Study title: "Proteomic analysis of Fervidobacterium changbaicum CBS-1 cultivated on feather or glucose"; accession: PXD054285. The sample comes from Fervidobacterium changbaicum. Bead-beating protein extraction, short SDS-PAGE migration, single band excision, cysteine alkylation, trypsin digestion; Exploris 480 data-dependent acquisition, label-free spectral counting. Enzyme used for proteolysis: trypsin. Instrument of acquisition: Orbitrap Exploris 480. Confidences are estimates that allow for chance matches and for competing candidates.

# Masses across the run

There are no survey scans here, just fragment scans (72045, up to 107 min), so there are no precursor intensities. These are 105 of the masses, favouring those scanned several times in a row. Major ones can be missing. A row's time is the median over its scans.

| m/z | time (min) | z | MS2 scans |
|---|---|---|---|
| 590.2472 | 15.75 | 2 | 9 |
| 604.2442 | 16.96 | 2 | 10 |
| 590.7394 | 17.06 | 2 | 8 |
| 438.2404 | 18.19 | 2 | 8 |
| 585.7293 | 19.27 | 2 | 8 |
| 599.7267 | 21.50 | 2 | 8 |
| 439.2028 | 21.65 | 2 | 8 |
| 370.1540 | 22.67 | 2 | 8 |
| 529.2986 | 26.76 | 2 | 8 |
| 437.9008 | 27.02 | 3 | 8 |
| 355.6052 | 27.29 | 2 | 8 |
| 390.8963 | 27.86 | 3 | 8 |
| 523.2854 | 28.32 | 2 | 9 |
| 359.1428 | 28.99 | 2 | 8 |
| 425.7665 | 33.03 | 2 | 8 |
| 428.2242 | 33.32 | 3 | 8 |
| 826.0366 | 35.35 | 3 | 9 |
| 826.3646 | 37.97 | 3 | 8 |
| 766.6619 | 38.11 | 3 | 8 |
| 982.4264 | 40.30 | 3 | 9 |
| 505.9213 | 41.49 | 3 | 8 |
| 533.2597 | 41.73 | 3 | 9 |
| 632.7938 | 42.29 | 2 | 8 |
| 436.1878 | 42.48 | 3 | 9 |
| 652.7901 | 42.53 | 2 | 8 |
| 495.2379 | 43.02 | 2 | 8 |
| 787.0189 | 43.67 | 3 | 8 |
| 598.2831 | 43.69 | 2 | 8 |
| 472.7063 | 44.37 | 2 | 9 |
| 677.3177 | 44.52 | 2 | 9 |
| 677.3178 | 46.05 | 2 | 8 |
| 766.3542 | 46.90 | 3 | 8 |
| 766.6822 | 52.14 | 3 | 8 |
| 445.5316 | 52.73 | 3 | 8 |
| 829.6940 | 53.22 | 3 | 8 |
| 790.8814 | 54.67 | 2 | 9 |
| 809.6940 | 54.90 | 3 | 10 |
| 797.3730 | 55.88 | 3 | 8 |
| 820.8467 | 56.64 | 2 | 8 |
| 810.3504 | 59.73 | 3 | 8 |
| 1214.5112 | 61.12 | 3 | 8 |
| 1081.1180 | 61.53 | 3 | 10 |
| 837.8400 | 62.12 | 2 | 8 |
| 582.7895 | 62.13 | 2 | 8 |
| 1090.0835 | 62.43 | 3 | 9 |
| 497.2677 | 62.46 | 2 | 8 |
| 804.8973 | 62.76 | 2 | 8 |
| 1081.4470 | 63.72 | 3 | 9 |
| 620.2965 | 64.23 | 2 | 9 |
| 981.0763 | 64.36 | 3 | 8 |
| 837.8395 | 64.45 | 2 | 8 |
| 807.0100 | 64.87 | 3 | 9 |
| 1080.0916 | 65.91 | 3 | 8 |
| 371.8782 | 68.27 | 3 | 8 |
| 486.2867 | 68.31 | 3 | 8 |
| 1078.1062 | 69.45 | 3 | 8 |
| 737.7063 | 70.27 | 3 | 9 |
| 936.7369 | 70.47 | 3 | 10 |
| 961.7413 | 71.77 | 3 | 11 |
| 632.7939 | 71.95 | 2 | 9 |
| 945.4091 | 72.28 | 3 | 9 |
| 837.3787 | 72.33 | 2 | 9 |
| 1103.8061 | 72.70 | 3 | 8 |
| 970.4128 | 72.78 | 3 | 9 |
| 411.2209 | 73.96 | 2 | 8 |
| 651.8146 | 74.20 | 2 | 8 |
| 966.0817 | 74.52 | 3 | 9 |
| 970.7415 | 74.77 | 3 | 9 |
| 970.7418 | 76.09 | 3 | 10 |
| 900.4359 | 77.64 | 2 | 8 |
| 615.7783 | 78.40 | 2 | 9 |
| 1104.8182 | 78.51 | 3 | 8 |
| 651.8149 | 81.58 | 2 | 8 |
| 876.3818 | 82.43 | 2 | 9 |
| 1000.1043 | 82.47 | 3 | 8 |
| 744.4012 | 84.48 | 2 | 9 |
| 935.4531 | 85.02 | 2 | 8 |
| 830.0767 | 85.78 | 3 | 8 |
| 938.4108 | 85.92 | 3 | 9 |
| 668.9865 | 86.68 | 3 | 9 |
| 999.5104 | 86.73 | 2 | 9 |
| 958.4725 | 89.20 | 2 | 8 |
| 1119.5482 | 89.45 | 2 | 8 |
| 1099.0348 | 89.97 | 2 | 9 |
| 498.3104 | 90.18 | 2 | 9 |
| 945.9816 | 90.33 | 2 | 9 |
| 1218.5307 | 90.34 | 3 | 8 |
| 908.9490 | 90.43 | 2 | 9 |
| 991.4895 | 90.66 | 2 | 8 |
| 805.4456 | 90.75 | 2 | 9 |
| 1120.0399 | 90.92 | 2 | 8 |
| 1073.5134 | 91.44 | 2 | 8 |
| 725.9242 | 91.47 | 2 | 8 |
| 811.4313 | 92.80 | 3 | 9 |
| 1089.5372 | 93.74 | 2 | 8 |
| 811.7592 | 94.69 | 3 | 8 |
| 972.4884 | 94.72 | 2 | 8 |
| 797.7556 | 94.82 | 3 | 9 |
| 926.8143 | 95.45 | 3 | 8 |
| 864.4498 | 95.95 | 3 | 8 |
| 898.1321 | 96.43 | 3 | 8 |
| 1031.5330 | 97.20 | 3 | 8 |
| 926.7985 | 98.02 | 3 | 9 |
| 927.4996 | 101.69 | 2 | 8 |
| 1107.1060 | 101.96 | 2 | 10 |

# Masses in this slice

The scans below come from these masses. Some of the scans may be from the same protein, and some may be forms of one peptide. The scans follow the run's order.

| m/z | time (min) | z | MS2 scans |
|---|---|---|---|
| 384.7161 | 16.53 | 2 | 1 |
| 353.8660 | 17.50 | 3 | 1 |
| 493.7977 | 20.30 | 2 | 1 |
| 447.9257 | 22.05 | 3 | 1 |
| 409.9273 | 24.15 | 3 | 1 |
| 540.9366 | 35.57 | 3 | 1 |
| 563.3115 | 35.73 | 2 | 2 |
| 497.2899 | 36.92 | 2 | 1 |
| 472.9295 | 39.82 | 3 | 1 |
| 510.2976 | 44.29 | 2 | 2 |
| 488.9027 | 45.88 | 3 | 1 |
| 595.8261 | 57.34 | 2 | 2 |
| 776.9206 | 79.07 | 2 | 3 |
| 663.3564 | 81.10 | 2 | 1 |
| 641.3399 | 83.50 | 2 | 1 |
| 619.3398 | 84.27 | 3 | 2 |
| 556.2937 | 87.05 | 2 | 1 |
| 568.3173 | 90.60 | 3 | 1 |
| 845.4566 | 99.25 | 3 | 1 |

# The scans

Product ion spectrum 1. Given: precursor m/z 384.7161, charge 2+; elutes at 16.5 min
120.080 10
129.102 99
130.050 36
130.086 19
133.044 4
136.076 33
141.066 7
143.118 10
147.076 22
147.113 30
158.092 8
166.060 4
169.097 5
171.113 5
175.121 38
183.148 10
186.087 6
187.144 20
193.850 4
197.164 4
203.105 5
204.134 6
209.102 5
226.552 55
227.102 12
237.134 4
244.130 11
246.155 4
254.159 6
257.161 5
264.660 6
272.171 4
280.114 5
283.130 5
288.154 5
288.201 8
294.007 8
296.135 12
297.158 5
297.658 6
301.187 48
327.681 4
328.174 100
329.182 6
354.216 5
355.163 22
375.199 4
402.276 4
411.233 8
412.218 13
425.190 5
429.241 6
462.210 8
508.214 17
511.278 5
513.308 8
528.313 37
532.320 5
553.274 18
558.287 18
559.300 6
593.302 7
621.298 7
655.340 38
Ranked matches:
1. LPEQPGK, high, 99%
Protein: Hydroxylamine reductase (hcp, A0ABX5QUP9)
Fragment annotation:
* 129.102 = y1-H2O
* 130.086 = y1-NH3
* 147.113 = y1
* 183.148 = a2
* 204.134 = y2
* 301.187 = y3
* 328.174 = y6²⁺
* 355.163 = internal PEQ
* 411.233 = y4-H2O
* 412.218 = y4-NH3
* 429.241 = y4
* 558.287 = y5
* 655.340 = y6

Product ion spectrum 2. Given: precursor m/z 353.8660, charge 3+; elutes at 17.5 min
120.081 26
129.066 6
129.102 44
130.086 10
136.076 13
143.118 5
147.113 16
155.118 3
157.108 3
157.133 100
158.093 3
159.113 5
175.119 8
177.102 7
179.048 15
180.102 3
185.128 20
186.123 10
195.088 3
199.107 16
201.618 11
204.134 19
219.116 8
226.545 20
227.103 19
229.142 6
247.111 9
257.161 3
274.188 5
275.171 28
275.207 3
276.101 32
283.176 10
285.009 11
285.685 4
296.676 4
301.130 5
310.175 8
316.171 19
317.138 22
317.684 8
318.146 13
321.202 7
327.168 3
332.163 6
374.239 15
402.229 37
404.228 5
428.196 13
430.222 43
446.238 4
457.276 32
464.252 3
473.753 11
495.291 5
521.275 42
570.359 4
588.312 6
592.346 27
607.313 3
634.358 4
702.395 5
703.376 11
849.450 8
Against scan 1, the neutral mass is about 291.16 Da heavier. Shared peaks include scan 1's y1. Moved by the same mass, divided by the ion's charge: that scan's y2 to 495.291 (y4 here), y3 to 592.346 (y5 here), y5 to 849.450 (y7 here), y6²⁺ to 473.753 (y8²⁺ here).
Ranked matches:
1. LPEQPGKYK, fairly high, 90%
Protein: Hydroxylamine reductase (hcp, A0ABX5QUP9)
Fragment annotation:
* 129.102 = y1-H2O
* 130.086 = y1-NH3
* 136.076 = imm(Y)
* 147.113 = y1
* 296.676 = y5²⁺
* 310.175 = y2
* 316.171 = y8³⁺
* 473.753 = y8²⁺
* 495.291 = y4
* 592.346 = y5
* 703.376 = y6-NH3
* 849.450 = y7

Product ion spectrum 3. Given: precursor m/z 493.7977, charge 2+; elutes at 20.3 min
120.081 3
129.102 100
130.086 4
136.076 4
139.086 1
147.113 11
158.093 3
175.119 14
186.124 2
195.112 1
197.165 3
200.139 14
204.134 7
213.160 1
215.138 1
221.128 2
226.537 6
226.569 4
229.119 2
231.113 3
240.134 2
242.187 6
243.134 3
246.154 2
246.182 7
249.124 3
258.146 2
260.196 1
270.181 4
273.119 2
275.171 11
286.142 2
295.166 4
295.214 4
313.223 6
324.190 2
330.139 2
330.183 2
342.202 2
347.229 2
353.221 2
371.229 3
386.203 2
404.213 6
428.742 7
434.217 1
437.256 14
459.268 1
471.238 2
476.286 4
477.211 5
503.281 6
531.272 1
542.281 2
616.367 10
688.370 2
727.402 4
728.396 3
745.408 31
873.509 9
Ranked matches:
1. IKELVEAGK, high, 99%
Protein: Hydroxylamine reductase (hcp, A0ABX5QUP9)
Fragment annotation:
* 129.102 = y1-H2O
* 130.086 = y1-NH3
* 147.113 = y1
* 186.124 = y2-H2O
* 204.134 = y2
* 242.187 = b2
* 258.146 = y3-NH3
* 275.171 = y3
* 324.190 = internal ELV-H2O
* 342.202 = internal ELV
* 353.221 = b3-H2O
* 371.229 = b3
* 386.203 = y4-H2O
* 404.213 = y4
* 428.742 = y8-NH3²⁺
* 437.256 = y8²⁺
* 503.281 = y5
* 616.367 = y6
* 727.402 = y7-H2O
* 745.408 = y7
* 873.509 = y8

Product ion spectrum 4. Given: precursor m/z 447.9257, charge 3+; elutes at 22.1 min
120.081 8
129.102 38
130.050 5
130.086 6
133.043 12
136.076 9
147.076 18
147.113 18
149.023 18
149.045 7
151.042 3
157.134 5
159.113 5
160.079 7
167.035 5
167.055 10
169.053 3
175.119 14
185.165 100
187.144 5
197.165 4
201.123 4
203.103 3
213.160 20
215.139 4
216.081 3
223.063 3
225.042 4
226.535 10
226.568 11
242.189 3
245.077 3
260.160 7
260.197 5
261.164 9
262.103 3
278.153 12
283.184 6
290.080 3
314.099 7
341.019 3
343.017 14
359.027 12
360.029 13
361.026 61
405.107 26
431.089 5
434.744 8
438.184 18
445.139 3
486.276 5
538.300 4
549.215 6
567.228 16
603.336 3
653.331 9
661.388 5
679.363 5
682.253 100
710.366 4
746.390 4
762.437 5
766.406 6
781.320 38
Ranked matches:
1. KLEPKEEVELK, low, 60%
Protein: Redox-regulated ATPase YchF (CBS1_03825, A0ABX5QR88), if the peptide is right
Fragment annotation:
* 129.102 = y1-H2O
* 130.086 = y1-NH3
* 147.113 = y1
* 242.189 = b2
* 260.197 = y2
* 486.276 = y8²⁺
* 746.390 = y6

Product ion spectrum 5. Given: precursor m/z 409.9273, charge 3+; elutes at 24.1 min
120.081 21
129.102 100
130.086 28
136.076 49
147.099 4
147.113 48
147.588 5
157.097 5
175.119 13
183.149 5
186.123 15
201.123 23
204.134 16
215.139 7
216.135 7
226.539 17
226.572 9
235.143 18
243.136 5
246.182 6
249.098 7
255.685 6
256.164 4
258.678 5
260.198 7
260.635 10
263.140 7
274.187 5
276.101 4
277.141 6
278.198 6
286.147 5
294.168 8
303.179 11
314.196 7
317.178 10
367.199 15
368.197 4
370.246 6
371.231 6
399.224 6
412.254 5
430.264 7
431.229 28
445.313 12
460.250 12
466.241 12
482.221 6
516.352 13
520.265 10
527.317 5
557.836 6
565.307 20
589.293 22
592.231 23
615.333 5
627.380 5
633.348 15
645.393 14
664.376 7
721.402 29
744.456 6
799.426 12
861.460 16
Relative to scan 3, this peptide measures about 241.18 Da heavier. The peaks in common include scan 3's b3 and y1. Shifted by that mass, divided by the ion's charge: scan 3's y2 to 445.313 (y4 here), y3 to 516.352 (y5 here), y4 to 645.393 (y6 here), y5 to 744.456 (y7 here), y8²⁺ to 557.836 (y10²⁺ here).
Ranked matches:
1. IKELVEAGKIK, high, 99%
Protein: Hydroxylamine reductase (hcp, A0ABX5QUP9)
Fragment annotation:
* 129.102 = y1-H2O
* 130.086 = y1-NH3
* 147.113 = y1
* 258.678 = y5²⁺
* 260.198 = y2
* 314.196 = y6-H2O²⁺
* 371.231 = b3
* 445.313 = y4
* 516.352 = y5
* 557.836 = y10²⁺
* 627.380 = y6-H2O
* 645.393 = y6
* 744.456 = y7

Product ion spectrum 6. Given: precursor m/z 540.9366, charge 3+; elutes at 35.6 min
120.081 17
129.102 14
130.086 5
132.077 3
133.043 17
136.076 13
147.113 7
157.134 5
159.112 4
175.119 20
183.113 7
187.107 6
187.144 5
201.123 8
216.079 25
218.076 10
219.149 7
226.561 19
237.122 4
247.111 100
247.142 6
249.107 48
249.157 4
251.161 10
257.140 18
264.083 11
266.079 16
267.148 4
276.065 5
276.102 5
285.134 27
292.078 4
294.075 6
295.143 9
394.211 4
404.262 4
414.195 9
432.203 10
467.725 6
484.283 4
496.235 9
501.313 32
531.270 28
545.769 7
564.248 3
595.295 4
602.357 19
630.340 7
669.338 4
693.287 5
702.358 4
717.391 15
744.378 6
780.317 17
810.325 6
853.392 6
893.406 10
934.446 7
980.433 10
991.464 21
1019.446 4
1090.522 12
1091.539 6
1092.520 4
Ranked matches:
1. HFFVVGGC(cam)DTPTKR, high, 99%
Protein: Hydroxylamine reductase (hcp, A0ABX5QUP9)
Fragment annotation:
* 120.081 = imm(F)
* 133.043 = imm(C(cam))
* 175.119 = y1
* 251.161 = y4²⁺
* 257.140 = a2
* 285.134 = b2
* 394.211 = internal FFV
* 404.262 = y3
* 414.195 = b3-H2O
* 432.203 = b3
* 467.725 = y8²⁺
* 484.283 = y4-NH3
* 496.235 = y9²⁺
* 501.313 = y4
* 531.270 = b4
* 545.769 = y10²⁺
* 595.295 = y11²⁺
* 602.357 = y5
* 630.340 = b5
* 717.391 = y6
* 744.378 = b7
* 934.446 = y8
* 991.464 = y9
* 1019.446 = b9
* 1090.522 = y10

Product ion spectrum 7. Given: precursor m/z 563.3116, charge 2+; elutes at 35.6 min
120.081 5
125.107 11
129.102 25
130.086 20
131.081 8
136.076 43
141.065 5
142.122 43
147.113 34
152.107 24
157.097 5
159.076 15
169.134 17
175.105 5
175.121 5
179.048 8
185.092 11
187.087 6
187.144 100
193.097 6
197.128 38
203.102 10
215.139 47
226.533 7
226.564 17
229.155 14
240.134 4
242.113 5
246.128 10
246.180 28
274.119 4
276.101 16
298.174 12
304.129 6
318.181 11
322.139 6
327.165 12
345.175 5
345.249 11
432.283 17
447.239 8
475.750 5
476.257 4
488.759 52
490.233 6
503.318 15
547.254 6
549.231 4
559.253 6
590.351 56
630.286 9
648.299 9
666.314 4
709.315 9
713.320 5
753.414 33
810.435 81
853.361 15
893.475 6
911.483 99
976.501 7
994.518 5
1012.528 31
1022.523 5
Ranked matches:
1. LTTGYSASVVK, high, 99%
Protein: Hydroxylamine reductase (hcp, A0ABX5QUP9)
Fragment annotation:
* 129.102 = y1-H2O
* 130.086 = y1-NH3
* 131.081 = internal TG-CO
* 136.076 = imm(Y)
* 141.065 = internal TG-H2O
* 147.113 = y1
* 159.076 = internal TG
* 185.092 = internal TT-H2O
* 187.144 = a2
* 197.128 = b2-H2O
* 203.102 = internal TT
* 215.139 = b2
* 229.155 = y2-NH3
* 246.180 = y2
* 298.174 = b3-H2O
* 304.129 = internal TGY-H2O
* 322.139 = internal TGY
* 345.175 = internal SASV
* 345.249 = y3
* 432.283 = y4
* 447.239 = y9-H2O²⁺
* 503.318 = y5
* 590.351 = y6
* 753.414 = y7
* 810.435 = y8
* 893.475 = y9-H2O
* 911.483 = y9
* 994.518 = y10-H2O
* 1012.528 = y10

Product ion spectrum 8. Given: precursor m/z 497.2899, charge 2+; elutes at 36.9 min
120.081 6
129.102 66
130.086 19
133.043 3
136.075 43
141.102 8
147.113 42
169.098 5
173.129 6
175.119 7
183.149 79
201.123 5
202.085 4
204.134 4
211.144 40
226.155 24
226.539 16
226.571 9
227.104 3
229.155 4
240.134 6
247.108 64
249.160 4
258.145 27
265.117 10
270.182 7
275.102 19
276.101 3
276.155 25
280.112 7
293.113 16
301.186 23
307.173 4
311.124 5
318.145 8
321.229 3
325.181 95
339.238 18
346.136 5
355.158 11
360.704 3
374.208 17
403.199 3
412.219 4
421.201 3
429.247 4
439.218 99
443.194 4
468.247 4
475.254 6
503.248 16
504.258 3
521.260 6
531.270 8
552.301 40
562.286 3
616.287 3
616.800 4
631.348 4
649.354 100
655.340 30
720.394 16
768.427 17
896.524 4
Compared with scan 1, this peptide measures about 225.15 Da heavier. The peaks in common include that scan's y1, y2, y3, y4 and y6.
Ranked matches:
1. PKLPEQPGK, high, 99%
Protein: Hydroxylamine reductase (hcp, A0ABX5QUP9)
Fragment annotation:
* 129.102 = y1-H2O
* 130.086 = y1-NH3
* 147.113 = y1
* 204.134 = y2
* 226.155 = b2
* 301.186 = y3
* 321.229 = b3-H2O
* 339.238 = b3
* 412.219 = y4-NH3
* 429.247 = y4
* 655.340 = y6
* 768.427 = y7
* 896.524 = y8

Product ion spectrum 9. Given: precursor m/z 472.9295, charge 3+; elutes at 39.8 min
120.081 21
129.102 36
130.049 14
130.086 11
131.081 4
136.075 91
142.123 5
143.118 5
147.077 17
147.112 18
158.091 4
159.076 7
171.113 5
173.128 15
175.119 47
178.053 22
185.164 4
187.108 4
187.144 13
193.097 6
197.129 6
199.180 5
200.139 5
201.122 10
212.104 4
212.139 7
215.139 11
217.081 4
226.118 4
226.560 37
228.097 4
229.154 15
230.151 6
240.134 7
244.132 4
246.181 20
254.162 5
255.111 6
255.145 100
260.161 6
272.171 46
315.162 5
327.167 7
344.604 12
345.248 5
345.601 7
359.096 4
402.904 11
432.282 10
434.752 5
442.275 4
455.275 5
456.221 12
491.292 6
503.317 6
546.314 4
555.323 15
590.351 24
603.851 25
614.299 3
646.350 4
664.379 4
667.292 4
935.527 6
Compared with scan 7, the neutral mass is about 291.16 Da heavier. Shared peaks include scan 7's y1, y2, y3, y4, y5 and y6.
Ranked matches:
1. YKLTTGYSASVVK, high, 99%
Protein: Hydroxylamine reductase (hcp, A0ABX5QUP9)
Fragment annotation:
* 129.102 = y1-H2O
* 130.086 = y1-NH3
* 136.075 = imm(Y)
* 147.112 = y1
* 173.128 = y3²⁺
* 229.154 = y2-NH3
* 246.181 = y2
* 345.248 = y3
* 432.282 = y4
* 503.317 = y5
* 590.351 = y6
* 646.350 = b6-H2O

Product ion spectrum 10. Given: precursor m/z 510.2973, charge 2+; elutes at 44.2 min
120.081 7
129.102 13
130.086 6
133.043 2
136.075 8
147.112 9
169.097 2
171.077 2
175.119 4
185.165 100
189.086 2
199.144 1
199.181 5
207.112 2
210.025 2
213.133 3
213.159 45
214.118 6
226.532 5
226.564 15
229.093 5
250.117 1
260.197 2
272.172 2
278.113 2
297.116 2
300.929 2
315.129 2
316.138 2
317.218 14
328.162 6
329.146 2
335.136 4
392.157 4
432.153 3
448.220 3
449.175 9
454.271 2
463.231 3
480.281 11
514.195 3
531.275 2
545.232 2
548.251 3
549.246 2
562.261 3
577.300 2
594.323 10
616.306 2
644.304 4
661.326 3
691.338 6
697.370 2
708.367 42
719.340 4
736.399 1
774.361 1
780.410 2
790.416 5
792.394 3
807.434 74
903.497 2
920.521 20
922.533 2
Ranked matches:
1. VLVNNYGIK, high, 99%
Protein: Hydroxylamine reductase (hcp, A0ABX5QUP9)
Fragment annotation:
* 129.102 = y1-H2O
* 130.086 = y1-NH3
* 136.075 = imm(Y)
* 147.112 = y1
* 185.165 = a2
* 213.159 = b2
* 214.118 = internal VN
* 229.093 = internal NN
* 250.117 = internal NY-CO
* 260.197 = y2
* 278.113 = internal NY
* 317.218 = y3
* 328.162 = internal VNN
* 335.136 = internal NYG
* 392.157 = internal NNY
* 448.220 = internal NYGI
* 449.175 = internal NNYG
* 480.281 = y4
* 577.300 = y5-NH3
* 594.323 = y5
* 691.338 = y6-NH3
* 708.367 = y6
* 807.434 = y7
* 903.497 = y8-NH3
* 920.521 = y8

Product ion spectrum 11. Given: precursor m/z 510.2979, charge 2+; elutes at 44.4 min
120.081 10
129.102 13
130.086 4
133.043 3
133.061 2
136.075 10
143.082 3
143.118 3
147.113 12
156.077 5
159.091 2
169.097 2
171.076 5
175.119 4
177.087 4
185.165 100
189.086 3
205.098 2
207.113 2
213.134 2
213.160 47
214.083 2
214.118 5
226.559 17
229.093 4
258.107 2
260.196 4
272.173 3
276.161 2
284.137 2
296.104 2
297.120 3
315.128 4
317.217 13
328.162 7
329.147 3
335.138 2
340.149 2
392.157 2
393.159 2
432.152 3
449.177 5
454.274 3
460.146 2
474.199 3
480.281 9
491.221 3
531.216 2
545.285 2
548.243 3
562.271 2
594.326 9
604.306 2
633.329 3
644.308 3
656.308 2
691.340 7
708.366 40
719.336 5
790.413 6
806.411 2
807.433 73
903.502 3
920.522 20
The same precursor as scan 10 and at about the same time. The peaks in common include that scan's y1, y2, y3, y4, y5, y6, y7 and y8.
Ranked matches:
1. VLVNNYGIK, high, 99%
Protein: Hydroxylamine reductase (hcp, A0ABX5QUP9)
Fragment annotation:
* 129.102 = y1-H2O
* 130.086 = y1-NH3
* 136.075 = imm(Y)
* 147.113 = y1
* 185.165 = a2
* 213.160 = b2
* 214.118 = internal VN
* 229.093 = internal NN
* 260.196 = y2
* 317.217 = y3
* 328.162 = internal VNN
* 392.157 = internal NNY
* 449.177 = internal NNYG
* 480.281 = y4
* 491.221 = internal VNNY
* 594.326 = y5
* 691.340 = y6-NH3
* 708.366 = y6
* 790.413 = y7-NH3
* 807.433 = y7
* 920.522 = y8

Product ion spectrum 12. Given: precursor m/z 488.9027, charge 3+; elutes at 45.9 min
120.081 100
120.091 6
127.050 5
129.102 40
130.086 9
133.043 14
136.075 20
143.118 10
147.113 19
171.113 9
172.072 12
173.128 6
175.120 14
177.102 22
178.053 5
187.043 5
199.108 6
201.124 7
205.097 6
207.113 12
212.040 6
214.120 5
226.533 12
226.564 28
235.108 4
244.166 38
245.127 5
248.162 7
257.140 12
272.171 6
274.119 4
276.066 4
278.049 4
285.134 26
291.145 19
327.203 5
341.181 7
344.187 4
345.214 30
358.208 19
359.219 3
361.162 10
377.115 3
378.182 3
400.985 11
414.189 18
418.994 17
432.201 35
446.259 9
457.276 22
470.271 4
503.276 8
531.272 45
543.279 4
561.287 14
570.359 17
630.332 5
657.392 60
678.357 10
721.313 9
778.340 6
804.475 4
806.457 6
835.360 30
Compared with scan 6, this peptide measures about 156.10 Da lighter. Shared peaks include that scan's b2, b3, b4 and b5. Moved by the same mass: scan 6's y3 to 248.162 (y2 here), y4 to 345.214 (y3 here), y5 to 446.259 (y4 here), y6 to 561.287 (y5 here), y8 to 778.340 (y7 here).
Ranked matches:
1. HFFVVGGC(cam)DTPTK, high, 99%
Protein: Hydroxylamine reductase (hcp, A0ABX5QUP9)
Fragment annotation:
* 120.081 = imm(F)
* 129.102 = y1-H2O
* 130.086 = y1-NH3
* 133.043 = imm(C(cam))
* 147.113 = y1
* 171.113 = internal TP-CO
* 199.108 = internal TP
* 214.120 = internal VGG
* 248.162 = y2
* 257.140 = a2
* 276.066 = internal C(cam)D
* 285.134 = b2
* 327.203 = y3-H2O
* 344.187 = b6²⁺
* 345.214 = y3
* 361.162 = y6²⁺
* 377.115 = internal C(cam)DT
* 414.189 = b3-H2O
* 432.201 = b3
* 446.259 = y4
* 503.276 = a4
* 531.272 = b4
* 543.279 = y5-H2O
* 561.287 = y5
* 630.332 = b5
* 721.313 = y6
* 778.340 = y7
* 835.360 = y8
Another precursor seems to contribute: GGGFSIVNPK (2+), giving b3 172.072, y2 244.166, y3 358.208, y4 457.276, y5 570.359, y6 657.392

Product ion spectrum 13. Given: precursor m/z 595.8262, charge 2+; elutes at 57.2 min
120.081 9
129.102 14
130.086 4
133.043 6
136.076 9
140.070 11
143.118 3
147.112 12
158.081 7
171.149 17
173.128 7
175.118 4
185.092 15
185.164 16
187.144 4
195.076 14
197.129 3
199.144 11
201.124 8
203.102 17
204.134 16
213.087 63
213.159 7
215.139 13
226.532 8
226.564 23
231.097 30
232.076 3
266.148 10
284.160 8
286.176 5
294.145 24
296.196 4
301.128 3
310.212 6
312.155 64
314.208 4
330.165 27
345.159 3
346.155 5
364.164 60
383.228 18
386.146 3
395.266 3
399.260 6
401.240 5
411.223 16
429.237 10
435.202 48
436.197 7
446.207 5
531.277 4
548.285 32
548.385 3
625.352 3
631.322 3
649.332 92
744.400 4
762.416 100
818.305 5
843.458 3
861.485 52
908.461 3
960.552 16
Ranked matches:
1. ETVVITLAC(cam)GK, high, 99%
Protein: Hydroxylamine reductase (hcp, A0ABX5QUP9)
Fragment annotation:
* 129.102 = y1-H2O
* 130.086 = y1-NH3
* 133.043 = imm(C(cam))
* 147.112 = y1
* 171.149 = internal VV-CO
* 173.128 = internal TV-CO
* 185.164 = internal VI-CO
* 187.144 = internal IT-CO
* 197.129 = internal IT-H2O
* 199.144 = internal VV
* 201.124 = internal TV
* 203.102 = a2
* 204.134 = y2
* 213.087 = b2-H2O
* 213.159 = internal VI
* 215.139 = internal IT
* 231.097 = b2
* 232.076 = internal AC(cam)
* 286.176 = internal TLA
* 296.196 = internal VIT-H2O
* 312.155 = b3-H2O
* 314.208 = internal VIT
* 330.165 = b3
* 345.159 = internal LAC(cam)
* 346.155 = y3-H2O
* 364.164 = y3
* 399.260 = internal ITLA
* 401.240 = a4
* 411.223 = b4-H2O
* 429.237 = b4
* 435.202 = y4
* 446.207 = internal TLAC(cam)
* 548.285 = y5
* 625.352 = b6-H2O
* 631.322 = y6-H2O
* 649.332 = y6
* 744.400 = y7-H2O
* 762.416 = y7
* 861.485 = y8
* 960.552 = y9

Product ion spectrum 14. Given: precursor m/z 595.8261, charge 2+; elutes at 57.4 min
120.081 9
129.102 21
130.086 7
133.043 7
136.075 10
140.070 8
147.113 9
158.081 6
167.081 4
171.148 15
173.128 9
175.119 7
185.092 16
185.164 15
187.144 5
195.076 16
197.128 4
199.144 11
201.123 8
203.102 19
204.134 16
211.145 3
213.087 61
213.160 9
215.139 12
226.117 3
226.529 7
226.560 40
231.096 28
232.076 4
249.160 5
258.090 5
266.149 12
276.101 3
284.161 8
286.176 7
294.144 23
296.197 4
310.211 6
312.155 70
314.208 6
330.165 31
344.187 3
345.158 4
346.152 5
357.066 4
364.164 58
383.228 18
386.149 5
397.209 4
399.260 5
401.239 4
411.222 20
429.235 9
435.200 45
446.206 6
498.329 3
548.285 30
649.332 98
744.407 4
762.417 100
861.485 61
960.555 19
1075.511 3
The same precursor as scan 13 and at about the same time. The peaks in common include that scan's y2, y3, y4, y5, y6, y7, y8 and y9.
Ranked matches:
1. ETVVITLAC(cam)GK, high, 99%
Protein: Hydroxylamine reductase (hcp, A0ABX5QUP9)
Fragment annotation:
* 129.102 = y1-H2O
* 130.086 = y1-NH3
* 133.043 = imm(C(cam))
* 147.113 = y1
* 171.148 = internal VV-CO
* 173.128 = internal TV-CO
* 185.164 = internal VI-CO
* 187.144 = internal IT-CO
* 197.128 = internal IT-H2O
* 199.144 = internal VV
* 201.123 = internal TV
* 203.102 = a2
* 204.134 = y2
* 213.087 = b2-H2O
* 213.160 = internal VI
* 215.139 = internal IT
* 231.096 = b2
* 232.076 = internal AC(cam)
* 286.176 = internal TLA
* 296.197 = internal VIT-H2O
* 312.155 = b3-H2O
* 314.208 = internal VIT
* 330.165 = b3
* 345.158 = internal LAC(cam)
* 346.152 = y3-H2O
* 364.164 = y3
* 399.260 = internal ITLA
* 401.239 = a4
* 411.222 = b4-H2O
* 429.235 = b4
* 435.200 = y4
* 446.206 = internal TLAC(cam)
* 548.285 = y5
* 649.332 = y6
* 744.407 = y7-H2O
* 762.417 = y7
* 861.485 = y8
* 960.555 = y9

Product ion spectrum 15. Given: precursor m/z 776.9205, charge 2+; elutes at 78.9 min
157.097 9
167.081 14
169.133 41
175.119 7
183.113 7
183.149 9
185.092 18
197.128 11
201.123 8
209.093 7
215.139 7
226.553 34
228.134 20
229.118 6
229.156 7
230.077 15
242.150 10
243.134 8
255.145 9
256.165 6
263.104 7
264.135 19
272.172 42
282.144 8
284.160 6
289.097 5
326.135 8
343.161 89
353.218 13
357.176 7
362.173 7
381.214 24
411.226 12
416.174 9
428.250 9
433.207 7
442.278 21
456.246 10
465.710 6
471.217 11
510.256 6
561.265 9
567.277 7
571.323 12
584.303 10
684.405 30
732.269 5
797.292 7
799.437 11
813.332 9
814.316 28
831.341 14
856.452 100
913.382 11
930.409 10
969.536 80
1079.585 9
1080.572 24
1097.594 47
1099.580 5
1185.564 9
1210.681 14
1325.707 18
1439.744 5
Ranked matches:
1. INDLQLGDIEGIPR, high, 99%
Protein: Hydroxylamine reductase (hcp, A0ABX5QUP9)
Fragment annotation:
* 175.119 = y1
* 201.123 = internal DL-CO
* 215.139 = internal IE-CO
* 228.134 = b2
* 229.118 = internal DL
* 230.077 = internal ND
* 242.150 = internal LQ
* 243.134 = internal IE
* 255.145 = y2-NH3
* 272.172 = y2
* 326.135 = b3-NH3
* 343.161 = b3
* 357.176 = internal DLQ
* 428.250 = a4
* 442.278 = y4
* 456.246 = b4
* 471.217 = internal NDLQ
* 567.277 = b5-NH3
* 571.323 = y5
* 584.303 = b5
* 684.405 = y6
* 799.437 = y7
* 856.452 = y8
* 969.536 = y9
* 1079.585 = y10-H2O
* 1080.572 = y10-NH3
* 1097.594 = y10
* 1210.681 = y11
* 1325.707 = y12
* 1439.744 = y13

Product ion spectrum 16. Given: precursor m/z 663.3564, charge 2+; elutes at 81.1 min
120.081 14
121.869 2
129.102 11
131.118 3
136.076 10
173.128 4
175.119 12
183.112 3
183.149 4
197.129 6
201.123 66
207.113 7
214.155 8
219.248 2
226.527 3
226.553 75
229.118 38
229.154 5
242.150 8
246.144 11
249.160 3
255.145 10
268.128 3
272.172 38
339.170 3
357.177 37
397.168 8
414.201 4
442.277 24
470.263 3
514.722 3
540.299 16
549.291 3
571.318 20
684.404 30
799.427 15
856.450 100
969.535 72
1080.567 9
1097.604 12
Relative to scan 15, the neutral mass is about 227.13 Da lighter. The peaks in common include scan 15's y2, y4, y5, y6, y7, y8, y9 and y10. Shifted by that mass: scan 15's b4 to 229.118 (b2 here), b5 to 357.177 (b3 here).
Ranked matches:
1. DLQLGDIEGIPR, high, 99%
Protein: Hydroxylamine reductase (hcp, A0ABX5QUP9)
Fragment annotation:
* 175.119 = y1
* 201.123 = a2
* 214.155 = internal LQ-CO
* 229.118 = b2
* 242.150 = internal LQ
* 255.145 = y2-NH3
* 272.172 = y2
* 339.170 = b3-H2O
* 357.177 = b3
* 414.201 = internal QLGD
* 442.277 = y4
* 470.263 = b4
* 540.299 = y10-H2O²⁺
* 571.318 = y5
* 684.404 = y6
* 799.427 = y7
* 856.450 = y8
* 969.535 = y9
* 1080.567 = y10-NH3
* 1097.604 = y10

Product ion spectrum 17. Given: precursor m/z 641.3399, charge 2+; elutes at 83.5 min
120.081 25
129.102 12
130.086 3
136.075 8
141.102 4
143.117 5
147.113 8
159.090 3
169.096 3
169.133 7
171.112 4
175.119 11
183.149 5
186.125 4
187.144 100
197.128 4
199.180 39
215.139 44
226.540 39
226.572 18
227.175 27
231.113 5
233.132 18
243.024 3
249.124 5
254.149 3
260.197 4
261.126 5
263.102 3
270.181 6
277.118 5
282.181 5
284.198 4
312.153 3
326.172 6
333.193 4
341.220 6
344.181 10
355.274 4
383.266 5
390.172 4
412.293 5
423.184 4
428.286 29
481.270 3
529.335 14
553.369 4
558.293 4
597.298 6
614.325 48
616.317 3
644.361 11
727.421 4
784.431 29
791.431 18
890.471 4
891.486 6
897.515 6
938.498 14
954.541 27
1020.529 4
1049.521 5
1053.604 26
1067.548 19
Ranked matches:
1. TLEFFDTPALK, high, 99%
Protein: Redox-regulated ATPase YchF (CBS1_03825, A0ABX5QR88)
Fragment annotation:
* 120.081 = imm(F)
* 129.102 = y1-H2O
* 130.086 = y1-NH3
* 141.102 = internal PA-CO
* 147.113 = y1
* 169.096 = internal PA
* 187.144 = a2
* 197.128 = b2-H2O
* 215.139 = b2
* 249.124 = internal EF-CO
* 260.197 = y2
* 263.102 = internal FD
* 277.118 = internal EF
* 282.181 = internal PAL
* 326.172 = b3-H2O
* 344.181 = b3
* 428.286 = y4
* 529.335 = y5
* 644.361 = y6
* 791.431 = y7
* 938.498 = y8
* 1049.521 = y9-H2O
* 1067.548 = y9

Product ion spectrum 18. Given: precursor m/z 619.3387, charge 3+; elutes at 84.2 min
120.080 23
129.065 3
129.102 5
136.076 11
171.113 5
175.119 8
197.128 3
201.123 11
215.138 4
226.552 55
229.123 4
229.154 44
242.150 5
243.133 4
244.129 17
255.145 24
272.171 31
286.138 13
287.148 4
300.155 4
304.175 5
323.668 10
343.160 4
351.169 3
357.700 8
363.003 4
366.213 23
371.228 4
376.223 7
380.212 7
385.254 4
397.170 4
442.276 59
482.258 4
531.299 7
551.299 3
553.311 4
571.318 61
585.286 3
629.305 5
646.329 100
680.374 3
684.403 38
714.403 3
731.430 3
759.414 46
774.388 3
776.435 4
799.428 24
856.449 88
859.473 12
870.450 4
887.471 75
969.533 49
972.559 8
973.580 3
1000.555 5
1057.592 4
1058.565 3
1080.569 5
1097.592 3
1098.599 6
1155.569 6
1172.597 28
Relative to scan 15, this peptide measures about 303.17 Da heavier. The peaks in common include scan 15's y2, y4, y5, y6, y7, y8, y9 and y10. Moved by the same mass: scan 15's b2 to 531.299 (b4 here), b3 to 646.329 (b5 here), b4 to 759.414 (b6 here), b5 to 887.471 (b7 here).
Ranked matches:
1. FRINDLQLGDIEGIPR, high, 99%
Protein: Hydroxylamine reductase (hcp, A0ABX5QUP9)
Fragment annotation:
* 120.080 = imm(F)
* 171.113 = internal LG
* 175.119 = y1
* 215.138 = internal IE-CO
* 242.150 = internal LQ
* 243.133 = internal IE
* 255.145 = y2-NH3
* 272.171 = y2
* 286.138 = internal LGD
* 287.148 = b2-NH3
* 300.155 = internal IEG
* 304.175 = b2
* 323.668 = b5²⁺
* 343.160 = internal IND
* 380.212 = b6²⁺
* 385.254 = y3
* 442.276 = y4
* 531.299 = b4
* 553.311 = y5-H2O
* 571.318 = y5
* 629.305 = b5-NH3
* 646.329 = b5
* 684.403 = y6
* 759.414 = b6
* 799.428 = y7
* 856.449 = y8
* 859.473 = a7
* 870.450 = b7-NH3
* 887.471 = b7
* 969.533 = y9
* 972.559 = a8
* 1000.555 = b8
* 1080.569 = y10-NH3
* 1097.592 = y10
* 1155.569 = b10-NH3
* 1172.597 = b10

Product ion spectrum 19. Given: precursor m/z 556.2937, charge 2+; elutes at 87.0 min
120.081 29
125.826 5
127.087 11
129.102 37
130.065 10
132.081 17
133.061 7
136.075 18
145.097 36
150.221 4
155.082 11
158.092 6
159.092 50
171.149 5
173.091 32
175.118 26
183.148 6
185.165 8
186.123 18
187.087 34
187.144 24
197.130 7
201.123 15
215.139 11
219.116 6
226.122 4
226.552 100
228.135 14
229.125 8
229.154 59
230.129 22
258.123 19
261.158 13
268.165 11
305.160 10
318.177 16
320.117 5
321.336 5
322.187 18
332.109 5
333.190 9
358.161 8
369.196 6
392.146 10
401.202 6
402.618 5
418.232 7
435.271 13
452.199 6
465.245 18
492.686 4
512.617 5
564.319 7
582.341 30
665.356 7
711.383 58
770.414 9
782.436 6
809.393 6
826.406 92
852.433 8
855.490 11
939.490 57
Ranked matches:
1. ATLDEFLFR, high, 99%
Protein: Redox-regulated ATPase YchF (CBS1_03825, A0ABX5QR88)
Fragment annotation:
* 120.081 = imm(F)
* 145.097 = a2
* 155.082 = b2-H2O
* 158.092 = y1-NH3
* 173.091 = b2
* 175.118 = y1
* 268.165 = b3-H2O
* 305.160 = y2-NH3
* 322.187 = y2
* 358.161 = internal LDE
* 392.146 = internal DEF
* 401.202 = b4
* 435.271 = y3
* 582.341 = y4
* 711.383 = y5
* 809.393 = y6-NH3
* 826.406 = y6
* 939.490 = y7

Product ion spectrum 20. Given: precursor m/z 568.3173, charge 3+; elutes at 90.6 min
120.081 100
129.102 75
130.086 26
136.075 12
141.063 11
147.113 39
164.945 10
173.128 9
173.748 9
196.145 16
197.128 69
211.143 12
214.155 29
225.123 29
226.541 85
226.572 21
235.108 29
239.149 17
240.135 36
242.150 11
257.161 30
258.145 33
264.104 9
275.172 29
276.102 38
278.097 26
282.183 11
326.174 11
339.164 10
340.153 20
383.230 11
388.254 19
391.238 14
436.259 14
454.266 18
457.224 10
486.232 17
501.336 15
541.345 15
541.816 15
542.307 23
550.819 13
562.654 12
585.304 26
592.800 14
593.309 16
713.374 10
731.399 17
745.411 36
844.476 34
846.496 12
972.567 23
Ranked matches:
1. QLDFVQKVEDIIQK, high, 99%
Protein: Rad50/SbcC-type AAA domain-containing protein (CBS1_10185, A0ABX5QUB2)
Fragment annotation:
* 120.081 = imm(F)
* 129.102 = y1-H2O
* 130.086 = y1-NH3
* 147.113 = y1
* 214.155 = a2
* 225.123 = b2-NH3
* 242.150 = b2
* 257.161 = y2-H2O
* 258.145 = y2-NH3
* 275.172 = y2
* 339.164 = b3-H2O
* 340.153 = b3-NH3
* 388.254 = y3
* 486.232 = b4-H2O
* 501.336 = y4
* 541.816 = y9-H2O²⁺
* 542.307 = y9-NH3²⁺
* 550.819 = y9²⁺
* 585.304 = b5-H2O
* 592.800 = b10-H2O²⁺
* 731.399 = y12²⁺
* 745.411 = y6
* 844.476 = y7
* 972.567 = y8

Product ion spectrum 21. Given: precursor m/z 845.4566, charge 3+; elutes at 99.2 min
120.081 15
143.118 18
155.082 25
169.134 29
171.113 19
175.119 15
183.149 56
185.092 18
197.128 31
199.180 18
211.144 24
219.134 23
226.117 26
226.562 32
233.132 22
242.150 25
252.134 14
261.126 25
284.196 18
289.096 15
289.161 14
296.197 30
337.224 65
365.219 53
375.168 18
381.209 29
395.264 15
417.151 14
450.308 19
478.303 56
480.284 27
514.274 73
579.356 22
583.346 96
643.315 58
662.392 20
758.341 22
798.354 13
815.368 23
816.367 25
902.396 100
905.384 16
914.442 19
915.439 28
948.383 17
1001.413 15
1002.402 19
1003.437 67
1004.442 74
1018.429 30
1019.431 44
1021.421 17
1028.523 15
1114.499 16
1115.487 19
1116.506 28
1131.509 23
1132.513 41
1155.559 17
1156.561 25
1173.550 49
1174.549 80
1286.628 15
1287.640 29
Ranked matches: no reliable match

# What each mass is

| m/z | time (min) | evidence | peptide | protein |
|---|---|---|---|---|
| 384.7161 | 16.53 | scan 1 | LPEQPGK | hcp |
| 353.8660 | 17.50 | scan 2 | LPEQPGKYK | hcp |
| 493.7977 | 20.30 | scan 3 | IKELVEAGK | hcp |
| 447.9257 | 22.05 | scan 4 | KLEPKEEVELK (uncertain) | Redox-regulated ATPase YchF (A0ABX5QR88), if the peptide is right |
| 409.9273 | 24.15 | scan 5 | IKELVEAGKIK | hcp |
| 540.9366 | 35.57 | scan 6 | HFFVVGGC(cam)DTPTKR | hcp |
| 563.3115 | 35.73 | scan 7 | LTTGYSASVVK | hcp |
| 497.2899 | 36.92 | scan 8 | PKLPEQPGK | hcp |
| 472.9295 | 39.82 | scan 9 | YKLTTGYSASVVK | hcp |
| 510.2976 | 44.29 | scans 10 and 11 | VLVNNYGIK | hcp |
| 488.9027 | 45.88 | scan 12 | HFFVVGGC(cam)DTPTK | hcp |
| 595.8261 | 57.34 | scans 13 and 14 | ETVVITLAC(cam)GK | hcp |
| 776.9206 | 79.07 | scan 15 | INDLQLGDIEGIPR | hcp |
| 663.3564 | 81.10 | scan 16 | DLQLGDIEGIPR | hcp |
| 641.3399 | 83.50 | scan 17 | TLEFFDTPALK | Redox-regulated ATPase YchF (A0ABX5QR88) |
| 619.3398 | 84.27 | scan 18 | FRINDLQLGDIEGIPR | hcp |
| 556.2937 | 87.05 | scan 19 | ATLDEFLFR | Redox-regulated ATPase YchF (A0ABX5QR88) |
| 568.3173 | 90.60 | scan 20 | QLDFVQKVEDIIQK | Rad50/SbcC-type AAA domain-containing protein (A0ABX5QUB2) |
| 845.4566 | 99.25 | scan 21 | no label | - |

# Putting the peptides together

- Scans 1, 2, 3, 5, 6, 7, 8, 9, 10, 11, 12, 13, 14, 15, 16 and 18: 14 peptides of Hydroxylamine reductase (hcp, A0ABX5QUP9). These scans cover residues 239-260, 266-290, 304-330 and 406-414 of its 429 residues.
- Scans 17 and 19: 2 peptides of Redox-regulated ATPase YchF (CBS1_03825, A0ABX5QR88). These scans cover residues 60-70 and 116-124 of its 354 residues. Scan 4 may belong here too.